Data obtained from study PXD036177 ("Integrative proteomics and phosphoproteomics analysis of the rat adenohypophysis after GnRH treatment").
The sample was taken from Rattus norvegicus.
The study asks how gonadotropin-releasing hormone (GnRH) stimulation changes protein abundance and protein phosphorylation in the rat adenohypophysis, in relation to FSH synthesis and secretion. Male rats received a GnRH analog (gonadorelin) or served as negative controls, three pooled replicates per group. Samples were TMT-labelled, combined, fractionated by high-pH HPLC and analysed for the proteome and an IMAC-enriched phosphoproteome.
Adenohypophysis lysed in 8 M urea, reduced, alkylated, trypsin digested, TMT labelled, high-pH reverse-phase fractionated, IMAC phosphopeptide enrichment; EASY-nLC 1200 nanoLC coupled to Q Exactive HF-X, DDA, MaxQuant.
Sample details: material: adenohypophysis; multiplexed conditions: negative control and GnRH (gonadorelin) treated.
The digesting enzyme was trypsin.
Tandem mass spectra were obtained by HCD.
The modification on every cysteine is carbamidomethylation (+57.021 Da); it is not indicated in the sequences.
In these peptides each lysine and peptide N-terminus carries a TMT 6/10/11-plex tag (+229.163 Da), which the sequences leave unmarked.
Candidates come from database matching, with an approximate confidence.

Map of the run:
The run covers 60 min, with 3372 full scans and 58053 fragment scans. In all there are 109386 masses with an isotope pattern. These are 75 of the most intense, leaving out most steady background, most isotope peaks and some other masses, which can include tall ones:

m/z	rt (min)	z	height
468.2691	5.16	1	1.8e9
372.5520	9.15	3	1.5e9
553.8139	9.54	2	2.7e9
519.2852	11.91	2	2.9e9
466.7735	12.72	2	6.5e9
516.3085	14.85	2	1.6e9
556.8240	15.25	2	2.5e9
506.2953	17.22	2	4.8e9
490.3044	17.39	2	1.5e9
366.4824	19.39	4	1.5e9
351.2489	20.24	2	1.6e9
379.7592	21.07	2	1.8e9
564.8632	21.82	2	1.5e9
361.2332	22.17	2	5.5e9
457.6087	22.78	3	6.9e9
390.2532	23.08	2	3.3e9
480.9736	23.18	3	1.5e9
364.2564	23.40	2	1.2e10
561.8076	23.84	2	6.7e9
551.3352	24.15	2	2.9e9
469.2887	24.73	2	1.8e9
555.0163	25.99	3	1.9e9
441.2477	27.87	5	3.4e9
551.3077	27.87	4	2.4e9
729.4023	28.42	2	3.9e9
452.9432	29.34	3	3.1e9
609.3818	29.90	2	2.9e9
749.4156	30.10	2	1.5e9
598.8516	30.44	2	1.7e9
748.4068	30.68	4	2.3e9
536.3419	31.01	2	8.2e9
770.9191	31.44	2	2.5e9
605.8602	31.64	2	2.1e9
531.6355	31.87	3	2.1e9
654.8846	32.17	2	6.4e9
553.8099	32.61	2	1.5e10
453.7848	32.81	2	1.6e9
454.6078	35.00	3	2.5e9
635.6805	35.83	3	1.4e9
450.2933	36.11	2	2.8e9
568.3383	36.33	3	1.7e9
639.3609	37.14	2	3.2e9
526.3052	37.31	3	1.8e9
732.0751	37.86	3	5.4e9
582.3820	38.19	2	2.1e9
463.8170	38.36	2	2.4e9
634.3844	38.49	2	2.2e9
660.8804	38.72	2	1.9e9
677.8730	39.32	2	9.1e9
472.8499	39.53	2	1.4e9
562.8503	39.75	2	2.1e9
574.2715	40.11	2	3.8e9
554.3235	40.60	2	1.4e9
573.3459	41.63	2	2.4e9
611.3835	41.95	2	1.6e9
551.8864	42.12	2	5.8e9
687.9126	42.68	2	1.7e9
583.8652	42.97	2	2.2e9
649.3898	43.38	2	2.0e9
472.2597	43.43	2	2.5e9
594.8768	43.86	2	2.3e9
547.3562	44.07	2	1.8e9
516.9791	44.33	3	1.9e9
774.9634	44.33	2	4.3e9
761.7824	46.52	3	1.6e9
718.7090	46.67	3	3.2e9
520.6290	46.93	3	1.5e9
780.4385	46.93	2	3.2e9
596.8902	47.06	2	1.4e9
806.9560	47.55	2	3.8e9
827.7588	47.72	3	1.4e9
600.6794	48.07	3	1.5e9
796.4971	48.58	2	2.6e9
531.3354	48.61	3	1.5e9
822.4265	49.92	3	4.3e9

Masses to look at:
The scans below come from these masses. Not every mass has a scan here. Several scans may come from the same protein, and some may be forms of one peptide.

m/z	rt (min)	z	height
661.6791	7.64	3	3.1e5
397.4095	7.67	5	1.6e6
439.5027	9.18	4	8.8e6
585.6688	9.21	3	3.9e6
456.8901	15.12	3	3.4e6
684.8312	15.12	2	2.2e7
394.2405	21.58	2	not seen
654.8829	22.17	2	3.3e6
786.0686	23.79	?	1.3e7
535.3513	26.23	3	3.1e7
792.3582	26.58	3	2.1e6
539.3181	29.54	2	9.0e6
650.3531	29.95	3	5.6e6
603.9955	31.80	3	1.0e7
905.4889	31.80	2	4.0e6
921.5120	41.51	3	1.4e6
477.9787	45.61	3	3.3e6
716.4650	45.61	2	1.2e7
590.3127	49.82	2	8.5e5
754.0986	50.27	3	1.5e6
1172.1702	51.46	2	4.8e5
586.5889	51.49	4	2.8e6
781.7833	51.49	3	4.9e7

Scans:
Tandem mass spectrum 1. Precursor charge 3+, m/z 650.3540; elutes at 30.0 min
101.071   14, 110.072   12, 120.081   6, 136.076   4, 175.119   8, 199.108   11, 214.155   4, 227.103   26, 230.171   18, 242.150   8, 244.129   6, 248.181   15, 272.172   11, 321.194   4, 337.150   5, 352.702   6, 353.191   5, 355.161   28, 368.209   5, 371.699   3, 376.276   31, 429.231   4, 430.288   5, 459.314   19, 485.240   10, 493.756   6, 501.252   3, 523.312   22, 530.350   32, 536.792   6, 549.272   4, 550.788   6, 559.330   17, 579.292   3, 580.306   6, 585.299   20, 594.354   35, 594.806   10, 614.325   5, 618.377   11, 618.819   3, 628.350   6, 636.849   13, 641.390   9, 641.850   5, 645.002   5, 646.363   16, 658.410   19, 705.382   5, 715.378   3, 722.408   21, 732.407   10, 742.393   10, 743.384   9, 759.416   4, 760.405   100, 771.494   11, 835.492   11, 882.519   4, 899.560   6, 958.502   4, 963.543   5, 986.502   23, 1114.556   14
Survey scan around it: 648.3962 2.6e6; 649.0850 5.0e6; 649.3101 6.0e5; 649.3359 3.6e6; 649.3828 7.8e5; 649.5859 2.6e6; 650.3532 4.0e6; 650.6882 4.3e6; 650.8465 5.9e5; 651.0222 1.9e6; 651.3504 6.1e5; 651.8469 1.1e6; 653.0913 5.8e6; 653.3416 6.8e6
Best match: SLESNPEQLQAM[Oxidation]K, 99%
Source protein: RNA helicase (Mov10, A6K3P8)
Identified fragments: imm Q at 101.07, int(PE-CO) at 199.11, int(QL-CO) at 214.16, int(PE) at 227.10, tag ion at 230.17, int(QL) at 242.15, int(PEQ-H2O) at 337.15, y4-NH3^2+ at 353.19, int(PEQ) at 355.16, y1 at 376.28, b2 at 430.29, y2-CH4SO at 459.31, y2 at 523.31, y3-CH4SO at 530.35, b3 at 559.33, y3 at 594.35, b4-H2O at 628.35, b4 at 646.36, y4-CH4SO at 658.41, y4-NH3 at 705.38, y4 at 722.41, a5 at 732.41, b5-H2O at 742.39, b5-NH3 at 743.38, b5 at 760.41, y5-CH4SO at 771.49, y5 at 835.49, a7 at 958.50, y6 at 963.54, b7 at 986.50, b8 at 1114.56

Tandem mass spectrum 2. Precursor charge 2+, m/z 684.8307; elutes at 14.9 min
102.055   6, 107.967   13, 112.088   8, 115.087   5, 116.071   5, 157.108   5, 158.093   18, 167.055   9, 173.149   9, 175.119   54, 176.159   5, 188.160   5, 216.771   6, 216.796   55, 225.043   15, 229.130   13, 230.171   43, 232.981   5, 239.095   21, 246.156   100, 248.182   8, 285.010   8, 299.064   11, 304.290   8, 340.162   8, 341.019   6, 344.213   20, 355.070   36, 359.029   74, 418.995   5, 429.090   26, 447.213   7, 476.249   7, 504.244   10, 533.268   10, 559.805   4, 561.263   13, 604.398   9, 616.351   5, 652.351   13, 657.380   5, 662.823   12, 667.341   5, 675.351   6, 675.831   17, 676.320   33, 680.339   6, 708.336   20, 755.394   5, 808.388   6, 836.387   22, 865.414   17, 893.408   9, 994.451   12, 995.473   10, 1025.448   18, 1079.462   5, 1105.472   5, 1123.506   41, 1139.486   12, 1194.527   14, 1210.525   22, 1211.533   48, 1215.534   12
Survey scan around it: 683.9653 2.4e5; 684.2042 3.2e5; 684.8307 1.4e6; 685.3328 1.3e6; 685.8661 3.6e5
Best match: NCGFQGTEAR, 99%
Source protein: AT hook, DNA binding motif, containing 1 (Ahdc1, D4A5R3)
Identified fragments: imm E at 102.06, imm R-NH3 at 112.09, y1-H2O at 157.11, y1-NH3 at 158.09, y1 at 175.12, y2-NH3 at 229.13, tag ion at 230.17, y2 at 246.16, b1 at 344.21, y4 at 476.25, b2 at 504.24, y5 at 533.27, b3 at 561.26, parent-H2O^2+ at 675.83, parent-NH3^2+ at 676.32, a4 at 680.34, b4 at 708.34, y7 at 808.39, b5 at 836.39, y8 at 865.41, b6 at 893.41, b7 at 994.45, y9 at 1025.45, b8 at 1123.51, b9 at 1194.53

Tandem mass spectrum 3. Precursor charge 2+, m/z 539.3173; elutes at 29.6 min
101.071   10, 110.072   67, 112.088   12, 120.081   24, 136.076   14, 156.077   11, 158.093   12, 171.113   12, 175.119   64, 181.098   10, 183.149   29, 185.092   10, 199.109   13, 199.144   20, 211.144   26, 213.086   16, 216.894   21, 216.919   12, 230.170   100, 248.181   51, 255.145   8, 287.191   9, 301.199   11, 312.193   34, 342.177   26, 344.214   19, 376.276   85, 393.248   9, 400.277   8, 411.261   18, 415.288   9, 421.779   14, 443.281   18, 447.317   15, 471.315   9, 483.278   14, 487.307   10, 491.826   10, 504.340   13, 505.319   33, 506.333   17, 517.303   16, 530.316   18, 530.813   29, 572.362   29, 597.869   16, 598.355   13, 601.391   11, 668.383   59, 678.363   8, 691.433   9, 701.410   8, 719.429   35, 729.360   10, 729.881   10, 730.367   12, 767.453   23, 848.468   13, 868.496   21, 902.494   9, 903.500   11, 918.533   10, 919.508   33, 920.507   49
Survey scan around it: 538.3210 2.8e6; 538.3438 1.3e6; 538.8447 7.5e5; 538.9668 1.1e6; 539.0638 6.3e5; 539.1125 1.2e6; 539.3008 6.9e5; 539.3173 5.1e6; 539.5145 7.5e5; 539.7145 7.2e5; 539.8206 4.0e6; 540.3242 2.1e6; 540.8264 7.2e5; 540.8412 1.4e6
Best match: GLATFPSR, 99%
Source protein: AT hook, DNA binding motif, containing 1 (Ahdc1, D4A5R3)
Identified fragments: imm R-NH3 at 112.09, imm F at 120.08, y1-NH3 at 158.09, y1 at 175.12, tag ion at 230.17, b1 at 287.19, y3-NH3 at 342.18, b2 at 400.28, b3 at 471.32, parent-H2O^2+ at 530.32, b4 at 572.36, y6 at 678.36, a5 at 691.43, b5 at 719.43

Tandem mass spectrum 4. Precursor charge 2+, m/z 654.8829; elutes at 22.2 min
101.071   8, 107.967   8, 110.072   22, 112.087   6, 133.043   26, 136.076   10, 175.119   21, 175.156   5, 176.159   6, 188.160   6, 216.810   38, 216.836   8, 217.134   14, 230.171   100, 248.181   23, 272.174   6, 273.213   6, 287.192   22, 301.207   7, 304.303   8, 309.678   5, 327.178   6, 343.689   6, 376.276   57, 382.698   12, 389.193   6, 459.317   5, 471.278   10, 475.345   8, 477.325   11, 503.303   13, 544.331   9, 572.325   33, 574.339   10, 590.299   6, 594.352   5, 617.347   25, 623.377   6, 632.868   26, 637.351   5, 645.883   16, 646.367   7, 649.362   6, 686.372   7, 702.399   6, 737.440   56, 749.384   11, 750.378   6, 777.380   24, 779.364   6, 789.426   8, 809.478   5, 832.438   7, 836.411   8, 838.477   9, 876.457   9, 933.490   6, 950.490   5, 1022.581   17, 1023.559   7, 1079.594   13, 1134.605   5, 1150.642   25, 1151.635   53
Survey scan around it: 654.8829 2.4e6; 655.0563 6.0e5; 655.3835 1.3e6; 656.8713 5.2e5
Best match: GPSTPYTK, 98%
Source protein: SWI/SNF related, matrix associated, actin dependent regulator of chromatin, subfamily c, member 2 (Smarcc2, D4A510)
Identified fragments: imm Y at 136.08, tag ion at 230.17, b1 at 287.19, y1 at 376.28, y2-H2O at 459.32, b3 at 471.28, y2 at 477.33, a4 at 544.33, b4 at 572.33, parent-H2O^2+ at 645.88, parent-NH3^2+ at 646.37, y4 at 737.44, b6 at 832.44, b7 at 933.49, y7 at 1022.58

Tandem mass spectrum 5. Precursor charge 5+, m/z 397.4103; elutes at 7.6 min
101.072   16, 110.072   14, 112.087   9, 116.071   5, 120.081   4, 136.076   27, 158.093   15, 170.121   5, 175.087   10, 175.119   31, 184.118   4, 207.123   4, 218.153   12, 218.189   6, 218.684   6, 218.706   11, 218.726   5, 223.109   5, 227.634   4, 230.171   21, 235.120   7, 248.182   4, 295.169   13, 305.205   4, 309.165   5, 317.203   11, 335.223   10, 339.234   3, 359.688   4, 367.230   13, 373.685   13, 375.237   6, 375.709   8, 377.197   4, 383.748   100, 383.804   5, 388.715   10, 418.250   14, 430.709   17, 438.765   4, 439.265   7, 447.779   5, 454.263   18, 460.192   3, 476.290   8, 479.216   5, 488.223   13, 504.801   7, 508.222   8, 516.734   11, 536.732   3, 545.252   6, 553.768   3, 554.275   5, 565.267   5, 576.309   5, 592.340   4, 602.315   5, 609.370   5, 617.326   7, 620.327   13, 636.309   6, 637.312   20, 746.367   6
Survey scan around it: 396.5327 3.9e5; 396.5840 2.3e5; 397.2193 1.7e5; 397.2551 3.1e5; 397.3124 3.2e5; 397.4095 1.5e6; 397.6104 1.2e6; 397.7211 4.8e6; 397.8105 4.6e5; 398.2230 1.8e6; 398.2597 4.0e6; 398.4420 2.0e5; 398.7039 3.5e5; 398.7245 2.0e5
Best match: HSYENDGGQPHKR, 99%
Source protein: Nuclear cap-binding protein subunit 1 (Ncbp1, Q56A27)
Identified fragments: imm Q at 101.07, imm H at 110.07, imm R-NH3 at 112.09, imm Y at 136.08, y1-NH3 at 158.09, y1 at 175.12, b1^2+ at 184.12, int(PH-CO) at 207.12, b2^2+ at 227.63, tag ion at 230.17, int(PH) at 235.12, b3^2+ at 309.17, y3^2+ at 335.22, a1 at 339.23, b1 at 367.23, b4^2+ at 373.69, y4-NH3^2+ at 375.24, y4^2+ at 383.75, b5^2+ at 430.71, y5-NH3^2+ at 439.27, y5^2+ at 447.78, b2 at 454.26, y6^2+ at 476.29, b6-H2O^2+ at 479.22, b6^2+ at 488.22, y7^2+ at 504.80, b7-NH3^2+ at 508.22, b7^2+ at 516.73, b8-NH3^2+ at 536.73, b8^2+ at 545.25, b3 at 617.33, b4 at 746.37

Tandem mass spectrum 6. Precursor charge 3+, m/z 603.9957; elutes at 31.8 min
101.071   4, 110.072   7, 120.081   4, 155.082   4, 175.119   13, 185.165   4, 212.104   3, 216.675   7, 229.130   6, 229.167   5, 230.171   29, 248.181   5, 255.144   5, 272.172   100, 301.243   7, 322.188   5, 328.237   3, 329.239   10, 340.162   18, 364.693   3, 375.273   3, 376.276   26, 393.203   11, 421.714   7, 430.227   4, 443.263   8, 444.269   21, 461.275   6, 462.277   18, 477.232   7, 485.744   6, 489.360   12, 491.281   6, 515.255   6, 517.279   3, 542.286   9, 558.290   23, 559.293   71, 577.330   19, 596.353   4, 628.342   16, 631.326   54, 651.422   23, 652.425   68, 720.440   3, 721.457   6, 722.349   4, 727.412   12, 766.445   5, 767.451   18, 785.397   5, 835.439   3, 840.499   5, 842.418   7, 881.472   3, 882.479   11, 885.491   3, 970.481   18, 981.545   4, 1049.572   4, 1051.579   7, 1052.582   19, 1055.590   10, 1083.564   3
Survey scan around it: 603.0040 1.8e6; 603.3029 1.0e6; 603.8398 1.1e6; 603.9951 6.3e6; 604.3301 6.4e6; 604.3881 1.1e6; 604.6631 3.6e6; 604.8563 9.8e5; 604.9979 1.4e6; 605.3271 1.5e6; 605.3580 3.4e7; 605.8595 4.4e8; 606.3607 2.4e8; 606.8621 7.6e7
Best match: ETGNPGGQLVLAGDPR, 99%
Source protein: RNA helicase (Mov10, A6K3P8)
Identified fragments: imm Q at 101.07, y1 at 175.12, int(PGG) at 212.10, tag ion at 230.17, y2-NH3 at 255.14, y2 at 272.17, int(PGGQ) at 340.16, y5 at 515.26, b3 at 517.28, y6 at 628.34, b4 at 631.33, y7 at 727.41, b6 at 785.40, y8 at 840.50, b7 at 842.42, b8 at 970.48, b9 at 1083.56

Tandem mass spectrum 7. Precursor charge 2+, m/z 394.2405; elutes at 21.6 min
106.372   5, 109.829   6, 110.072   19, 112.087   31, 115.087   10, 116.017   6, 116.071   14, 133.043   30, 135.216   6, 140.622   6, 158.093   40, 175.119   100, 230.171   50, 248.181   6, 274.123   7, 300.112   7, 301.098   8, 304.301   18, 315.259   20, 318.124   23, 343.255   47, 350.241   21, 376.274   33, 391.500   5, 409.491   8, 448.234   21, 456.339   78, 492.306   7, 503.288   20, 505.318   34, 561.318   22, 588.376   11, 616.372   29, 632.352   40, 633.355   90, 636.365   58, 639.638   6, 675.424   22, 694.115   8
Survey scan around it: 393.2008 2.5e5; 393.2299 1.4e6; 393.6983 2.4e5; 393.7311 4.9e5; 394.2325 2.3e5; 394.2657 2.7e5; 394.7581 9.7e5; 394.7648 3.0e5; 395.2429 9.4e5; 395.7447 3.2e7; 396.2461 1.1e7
Best match: unknown

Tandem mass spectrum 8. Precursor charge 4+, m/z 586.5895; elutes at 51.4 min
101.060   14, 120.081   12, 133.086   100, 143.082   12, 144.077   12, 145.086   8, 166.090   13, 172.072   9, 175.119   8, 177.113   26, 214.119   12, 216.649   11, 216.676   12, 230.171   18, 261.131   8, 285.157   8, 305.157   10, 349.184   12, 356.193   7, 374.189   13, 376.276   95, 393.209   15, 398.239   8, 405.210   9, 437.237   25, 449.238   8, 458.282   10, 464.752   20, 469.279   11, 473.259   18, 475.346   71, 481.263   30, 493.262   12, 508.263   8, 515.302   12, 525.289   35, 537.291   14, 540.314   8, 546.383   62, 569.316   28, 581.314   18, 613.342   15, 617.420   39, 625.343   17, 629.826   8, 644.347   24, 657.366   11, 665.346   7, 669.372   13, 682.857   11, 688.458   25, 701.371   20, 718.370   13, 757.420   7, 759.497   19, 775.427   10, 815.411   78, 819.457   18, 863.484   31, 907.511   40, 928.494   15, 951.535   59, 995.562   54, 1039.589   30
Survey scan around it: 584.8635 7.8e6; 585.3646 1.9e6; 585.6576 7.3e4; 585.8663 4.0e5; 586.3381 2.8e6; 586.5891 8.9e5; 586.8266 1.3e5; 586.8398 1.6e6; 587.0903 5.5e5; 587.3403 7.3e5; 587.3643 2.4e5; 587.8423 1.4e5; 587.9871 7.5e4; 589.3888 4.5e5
Best match: DIGEGNLSTAAAAALAAAAVK, 99%
Source protein: SWI/SNF related, matrix associated, actin dependent regulator of chromatin, subfamily c, member 2 (Smarcc2, D4A510)
Identified fragments: int(AAA) at 214.12, tag ion at 230.17, int(GNL) at 285.16, y1 at 376.28, b2 at 458.28, y2 at 475.35, b3 at 515.30, y3 at 546.38, y4 at 617.42, b4 at 644.35, y5 at 688.46, b5 at 701.37, y6 at 759.50, b6 at 815.41, b7 at 928.49

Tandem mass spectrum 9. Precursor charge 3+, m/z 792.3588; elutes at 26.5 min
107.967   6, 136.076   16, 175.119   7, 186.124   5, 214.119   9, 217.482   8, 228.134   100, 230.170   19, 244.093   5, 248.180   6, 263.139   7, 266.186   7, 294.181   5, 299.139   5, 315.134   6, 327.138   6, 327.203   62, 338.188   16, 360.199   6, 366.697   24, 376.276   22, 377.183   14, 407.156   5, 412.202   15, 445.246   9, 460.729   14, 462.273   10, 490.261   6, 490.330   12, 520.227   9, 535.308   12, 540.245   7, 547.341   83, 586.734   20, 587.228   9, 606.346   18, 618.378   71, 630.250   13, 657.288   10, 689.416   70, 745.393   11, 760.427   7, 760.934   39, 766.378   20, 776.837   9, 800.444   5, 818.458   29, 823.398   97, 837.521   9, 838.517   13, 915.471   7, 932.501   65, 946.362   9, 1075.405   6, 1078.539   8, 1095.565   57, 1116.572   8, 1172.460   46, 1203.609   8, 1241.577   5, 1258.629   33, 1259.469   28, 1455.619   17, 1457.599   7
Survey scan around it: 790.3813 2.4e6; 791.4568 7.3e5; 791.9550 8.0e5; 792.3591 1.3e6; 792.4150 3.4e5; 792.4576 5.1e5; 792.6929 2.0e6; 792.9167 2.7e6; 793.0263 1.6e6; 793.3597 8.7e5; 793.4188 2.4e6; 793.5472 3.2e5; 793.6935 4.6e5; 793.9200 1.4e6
Best match: FSAACGPPVSPECEHCGQR, 99%
Source protein: tRNA (guanine(26)-N(2))-dimethyltransferase (Trmt1, A0A140UHW6)
Identified fragments: y1 at 175.12, tag ion at 230.17, int(PPV) at 294.18, y3 at 360.20, y4 at 520.23, b3 at 535.31, y9^2+ at 586.73, b4 at 606.35, y10^2+ at 630.25, y5 at 657.29, b5 at 766.38, y13^2+ at 776.84, b6 at 823.40, y7 at 946.36, y8 at 1075.41, b9 at 1116.57, y9 at 1172.46, b10 at 1203.61, y12 at 1455.62

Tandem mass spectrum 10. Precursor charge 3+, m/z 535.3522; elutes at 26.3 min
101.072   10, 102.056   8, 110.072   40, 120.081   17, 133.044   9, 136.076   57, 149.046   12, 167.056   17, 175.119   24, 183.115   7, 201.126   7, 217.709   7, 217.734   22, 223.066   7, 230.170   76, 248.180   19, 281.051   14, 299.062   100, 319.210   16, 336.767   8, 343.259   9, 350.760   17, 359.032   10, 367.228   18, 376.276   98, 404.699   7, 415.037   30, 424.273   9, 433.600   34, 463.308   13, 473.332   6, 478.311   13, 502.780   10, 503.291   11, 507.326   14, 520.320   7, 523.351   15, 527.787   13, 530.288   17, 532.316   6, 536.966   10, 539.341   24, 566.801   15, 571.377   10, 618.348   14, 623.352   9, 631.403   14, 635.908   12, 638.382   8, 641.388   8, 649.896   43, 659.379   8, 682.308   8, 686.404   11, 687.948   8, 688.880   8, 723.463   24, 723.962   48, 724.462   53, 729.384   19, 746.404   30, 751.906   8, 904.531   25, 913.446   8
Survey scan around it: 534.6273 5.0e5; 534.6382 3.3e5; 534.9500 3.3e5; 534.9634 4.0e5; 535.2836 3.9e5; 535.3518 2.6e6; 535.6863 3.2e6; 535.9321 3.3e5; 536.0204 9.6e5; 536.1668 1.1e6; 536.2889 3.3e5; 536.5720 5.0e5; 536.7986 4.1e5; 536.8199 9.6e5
Best match: IKPGSSISK, 90%
Source protein: RNA helicase (Mov10, A6K3P8)
Identified fragments: tag ion at 230.17, b1 at 343.26, b2^2+ at 350.76, y1 at 376.28, y2 at 463.31, b7^2+ at 571.38, y8^2+ at 631.40, y7 at 904.53

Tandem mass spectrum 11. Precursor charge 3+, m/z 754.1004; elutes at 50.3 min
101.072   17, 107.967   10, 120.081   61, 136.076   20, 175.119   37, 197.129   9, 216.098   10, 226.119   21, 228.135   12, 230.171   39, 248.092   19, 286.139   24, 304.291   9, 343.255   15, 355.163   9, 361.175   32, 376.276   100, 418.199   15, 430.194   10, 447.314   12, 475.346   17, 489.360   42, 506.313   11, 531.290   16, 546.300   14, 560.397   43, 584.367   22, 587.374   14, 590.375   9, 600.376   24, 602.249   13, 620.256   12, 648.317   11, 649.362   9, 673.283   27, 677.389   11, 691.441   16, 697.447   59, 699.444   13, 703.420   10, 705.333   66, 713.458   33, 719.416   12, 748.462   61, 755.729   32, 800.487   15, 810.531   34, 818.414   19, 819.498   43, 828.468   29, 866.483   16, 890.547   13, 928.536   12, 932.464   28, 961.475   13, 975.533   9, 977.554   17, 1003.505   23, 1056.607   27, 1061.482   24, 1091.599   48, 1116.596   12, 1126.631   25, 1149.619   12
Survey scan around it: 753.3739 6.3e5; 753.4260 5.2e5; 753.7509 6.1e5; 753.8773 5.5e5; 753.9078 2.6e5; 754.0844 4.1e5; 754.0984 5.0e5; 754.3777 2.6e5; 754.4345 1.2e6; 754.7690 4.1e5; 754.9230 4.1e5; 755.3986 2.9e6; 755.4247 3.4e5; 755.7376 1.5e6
Best match: AWLISQQIPQFEDVK, 99%
Source protein: MAU2 chromatid cohesion factor homolog (Mau2, D3Z8G8)
Identified fragments: imm Q at 101.07, imm F at 120.08, tag ion at 230.17, y1 at 376.28, y2 at 475.35, y7^2+ at 546.30, y3 at 590.38, b3 at 600.38, b4 at 713.46, y4 at 719.42, b5 at 800.49, y5 at 866.48, b6 at 928.54, b7 at 1056.61, y7 at 1091.60

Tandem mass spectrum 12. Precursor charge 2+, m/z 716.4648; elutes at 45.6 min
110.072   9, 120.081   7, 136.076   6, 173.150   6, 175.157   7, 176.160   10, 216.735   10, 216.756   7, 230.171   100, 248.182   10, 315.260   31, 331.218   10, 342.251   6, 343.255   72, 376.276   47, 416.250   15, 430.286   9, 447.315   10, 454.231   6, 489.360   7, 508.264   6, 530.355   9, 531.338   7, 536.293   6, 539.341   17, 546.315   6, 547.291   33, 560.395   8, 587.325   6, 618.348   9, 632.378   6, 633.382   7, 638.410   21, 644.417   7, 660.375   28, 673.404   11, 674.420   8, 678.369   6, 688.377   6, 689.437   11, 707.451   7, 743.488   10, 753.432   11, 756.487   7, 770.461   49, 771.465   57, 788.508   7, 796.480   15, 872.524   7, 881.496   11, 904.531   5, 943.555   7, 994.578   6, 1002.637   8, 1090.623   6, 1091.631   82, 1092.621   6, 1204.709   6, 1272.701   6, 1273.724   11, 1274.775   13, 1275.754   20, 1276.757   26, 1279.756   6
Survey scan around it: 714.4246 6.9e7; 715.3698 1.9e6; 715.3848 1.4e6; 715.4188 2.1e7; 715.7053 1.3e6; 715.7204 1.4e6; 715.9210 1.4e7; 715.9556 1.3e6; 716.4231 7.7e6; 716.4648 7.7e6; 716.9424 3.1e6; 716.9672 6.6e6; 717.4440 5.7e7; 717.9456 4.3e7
Best match: TVTLVEAIK, 99%
Source protein: RNA helicase (Mov10, A6K3P8)
Identified fragments: tag ion at 230.17, b1 at 331.22, y1 at 376.28, b2 at 430.29, y2 at 489.36, b3 at 531.34, y3 at 560.40, b4 at 644.42, y4 at 689.44, parent-H2O^2+ at 707.45, b5 at 743.49, y5 at 788.51, b6 at 872.52, y7 at 1002.64

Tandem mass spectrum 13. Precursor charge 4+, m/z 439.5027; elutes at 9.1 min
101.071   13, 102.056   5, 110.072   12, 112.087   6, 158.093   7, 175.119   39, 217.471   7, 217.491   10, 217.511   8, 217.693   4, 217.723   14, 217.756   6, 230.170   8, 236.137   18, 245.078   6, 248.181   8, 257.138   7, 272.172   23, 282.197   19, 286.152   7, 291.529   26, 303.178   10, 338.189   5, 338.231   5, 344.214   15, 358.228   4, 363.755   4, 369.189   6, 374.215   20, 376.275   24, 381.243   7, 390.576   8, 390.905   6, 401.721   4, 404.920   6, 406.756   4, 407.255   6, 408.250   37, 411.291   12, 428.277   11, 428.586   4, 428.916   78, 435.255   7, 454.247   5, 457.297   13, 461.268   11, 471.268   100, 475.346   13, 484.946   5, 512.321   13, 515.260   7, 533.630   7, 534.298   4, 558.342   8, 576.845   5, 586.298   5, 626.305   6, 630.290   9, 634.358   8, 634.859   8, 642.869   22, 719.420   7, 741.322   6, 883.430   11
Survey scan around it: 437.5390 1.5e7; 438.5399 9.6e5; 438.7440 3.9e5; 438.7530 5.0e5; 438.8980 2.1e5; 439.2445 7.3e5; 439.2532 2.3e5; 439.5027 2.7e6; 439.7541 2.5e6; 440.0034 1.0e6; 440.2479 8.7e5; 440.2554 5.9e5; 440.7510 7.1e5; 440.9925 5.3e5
Best match: RKEPAEDPAQR, 95%
Source protein: tRNA (guanine(26)-N(2))-dimethyltransferase (Trmt1, A0A140UHW6)
Identified fragments: imm Q at 101.07, imm E at 102.06, imm R-NH3 at 112.09, y1-NH3 at 158.09, y1 at 175.12, tag ion at 230.17, y4^2+ at 236.14, int(ED) at 245.08, y2-NH3 at 286.15, b3^3+ at 291.53, y2 at 303.18, b2-NH3^2+ at 363.76, y3 at 374.22, b6^3+ at 390.58, b3-NH3^2+ at 428.28, b7^3+ at 428.92, y4-NH3 at 454.25, b8^3+ at 461.27, y4 at 471.27, b9^3+ at 484.95, b5-NH3^2+ at 512.32, b6-NH3^2+ at 576.85, y5 at 586.30, b7-NH3^2+ at 634.36, b7-NH3^2+ iso1 at 634.86, b7^2+ at 642.87, y8 at 883.43

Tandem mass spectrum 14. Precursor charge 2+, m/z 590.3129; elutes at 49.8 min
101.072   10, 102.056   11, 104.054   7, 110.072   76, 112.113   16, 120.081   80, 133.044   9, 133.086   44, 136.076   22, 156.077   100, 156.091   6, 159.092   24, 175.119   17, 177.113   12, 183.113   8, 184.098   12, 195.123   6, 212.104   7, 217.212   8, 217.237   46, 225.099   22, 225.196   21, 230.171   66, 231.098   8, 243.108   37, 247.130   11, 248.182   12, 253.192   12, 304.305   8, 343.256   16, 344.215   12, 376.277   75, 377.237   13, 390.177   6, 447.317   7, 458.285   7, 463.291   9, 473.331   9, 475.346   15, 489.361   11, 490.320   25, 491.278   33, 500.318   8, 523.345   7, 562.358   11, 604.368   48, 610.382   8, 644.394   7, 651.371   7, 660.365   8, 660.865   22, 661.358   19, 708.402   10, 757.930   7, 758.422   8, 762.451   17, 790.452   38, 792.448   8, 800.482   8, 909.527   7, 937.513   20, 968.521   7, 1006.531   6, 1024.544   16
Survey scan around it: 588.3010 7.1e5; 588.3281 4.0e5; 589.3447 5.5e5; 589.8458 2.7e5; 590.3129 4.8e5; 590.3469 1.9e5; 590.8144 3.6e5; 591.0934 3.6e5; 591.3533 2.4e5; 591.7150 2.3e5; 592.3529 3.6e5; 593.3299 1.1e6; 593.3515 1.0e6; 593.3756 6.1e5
Best match: FINWFSH, 98%
Source protein: Nuclear cap-binding protein subunit 1 (Ncbp1, Q56A27)
Identified fragments: imm H at 110.07, imm F at 120.08, y1 at 156.08, imm W at 159.09, y2-H2O at 225.10, tag ion at 230.17, y2 at 243.11, b1 at 377.24, y3 at 390.18, b2 at 490.32, b3 at 604.37, a4 at 762.45, b4 at 790.45, b5 at 937.51, b6-H2O at 1006.53, b6 at 1024.54

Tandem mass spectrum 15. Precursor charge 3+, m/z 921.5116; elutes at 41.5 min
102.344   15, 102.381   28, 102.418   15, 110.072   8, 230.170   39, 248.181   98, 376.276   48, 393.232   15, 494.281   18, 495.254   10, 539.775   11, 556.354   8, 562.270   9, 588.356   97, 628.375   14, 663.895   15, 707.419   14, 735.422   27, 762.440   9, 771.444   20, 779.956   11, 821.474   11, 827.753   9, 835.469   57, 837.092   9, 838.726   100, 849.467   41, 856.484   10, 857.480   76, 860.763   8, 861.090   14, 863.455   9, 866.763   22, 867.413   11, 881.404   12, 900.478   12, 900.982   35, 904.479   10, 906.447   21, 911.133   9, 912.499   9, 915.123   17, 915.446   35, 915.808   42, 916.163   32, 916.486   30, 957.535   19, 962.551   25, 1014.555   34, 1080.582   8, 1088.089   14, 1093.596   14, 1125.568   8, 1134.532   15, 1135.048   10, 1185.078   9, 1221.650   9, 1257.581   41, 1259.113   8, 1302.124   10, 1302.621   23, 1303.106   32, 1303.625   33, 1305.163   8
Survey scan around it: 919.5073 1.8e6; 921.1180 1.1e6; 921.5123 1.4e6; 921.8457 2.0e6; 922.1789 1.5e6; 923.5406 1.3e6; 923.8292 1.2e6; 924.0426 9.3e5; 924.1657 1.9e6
Best match: GKPELQGSASQQMLNFPDK, 99%
Source protein: SWI/SNF related, matrix associated, actin dependent regulator of chromatin, subfamily c, member 2 (Smarcc2, D4A510)
Identified fragments: tag ion at 230.17, y1 at 376.28, b6^2+ at 556.35, y3 at 588.36, b8^2+ at 628.38, b9^2+ at 663.90, b10^2+ at 707.42, y4 at 735.42, b11-H2O^2+ at 762.44, b11^2+ at 771.44, b12^2+ at 835.47, y5 at 849.47, b13^2+ at 900.98, b14^2+ at 957.54, y6 at 962.55, b15^2+ at 1014.56, b16^2+ at 1088.09, y7 at 1093.60, y8 at 1221.65

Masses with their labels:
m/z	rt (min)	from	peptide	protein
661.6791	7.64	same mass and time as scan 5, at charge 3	HSYENDGGQPHKR	Ncbp1
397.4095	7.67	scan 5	HSYENDGGQPHKR	Ncbp1
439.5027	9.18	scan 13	RKEPAEDPAQR	Trmt1
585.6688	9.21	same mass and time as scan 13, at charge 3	RKEPAEDPAQR	Trmt1
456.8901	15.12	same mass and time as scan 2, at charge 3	NCGFQGTEAR	Ahdc1
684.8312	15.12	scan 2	NCGFQGTEAR	Ahdc1
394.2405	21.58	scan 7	unlabelled	-
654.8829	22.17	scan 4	GPSTPYTK	Smarcc2
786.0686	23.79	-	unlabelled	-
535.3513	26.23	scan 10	IKPGSSISK	Mov10
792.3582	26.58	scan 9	FSAACGPPVSPECEHCGQR	Trmt1
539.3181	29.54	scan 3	GLATFPSR	Ahdc1
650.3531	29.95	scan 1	SLESNPEQLQAM[Oxidation]K	Mov10
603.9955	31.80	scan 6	ETGNPGGQLVLAGDPR	Mov10
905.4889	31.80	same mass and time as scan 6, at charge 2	ETGNPGGQLVLAGDPR	Mov10
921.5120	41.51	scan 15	GKPELQGSASQQMLNFPDK	Smarcc2
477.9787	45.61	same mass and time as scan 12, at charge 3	TVTLVEAIK	Mov10
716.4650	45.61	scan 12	TVTLVEAIK	Mov10
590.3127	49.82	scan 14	FINWFSH	Ncbp1
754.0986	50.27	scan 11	AWLISQQIPQFEDVK	Mau2
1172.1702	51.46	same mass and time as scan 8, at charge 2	DIGEGNLSTAAAAALAAAAVK	Smarcc2
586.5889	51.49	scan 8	DIGEGNLSTAAAAALAAAAVK	Smarcc2
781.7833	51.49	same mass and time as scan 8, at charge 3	DIGEGNLSTAAAAALAAAAVK	Smarcc2

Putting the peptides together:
- Scans 1, 6, 10 and 12: 4 peptides of RNA helicase (Mov10, A6K3P8). These scans cover residues 93-101, 497-509, 532-540 and 668-683 of its 1004 residues.
- Scans 2 and 3: 2 peptides of AT hook, DNA binding motif, containing 1 (Ahdc1, D4A5R3). These scans cover residues 786-795 and 879-886 of its 1592 residues.
- Scans 4, 8 and 15: 3 peptides of SWI/SNF related, matrix associated, actin dependent regulator of chromatin, subfamily c, member 2 (Smarcc2, D4A510). These scans cover residues 319-326, 577-595 and 883-903 of its 1247 residues.
- Scans 5 and 14: 2 peptides of Nuclear cap-binding protein subunit 1 (Ncbp1, Q56A27). These scans cover residues 6-18 and 413-419 of its 790 residues.
- Scans 9 and 13: 2 peptides of tRNA (guanine(26)-N(2))-dimethyltransferase (Trmt1, A0A140UHW6). These scans cover residues 371-389 and 586-596 of its 663 residues.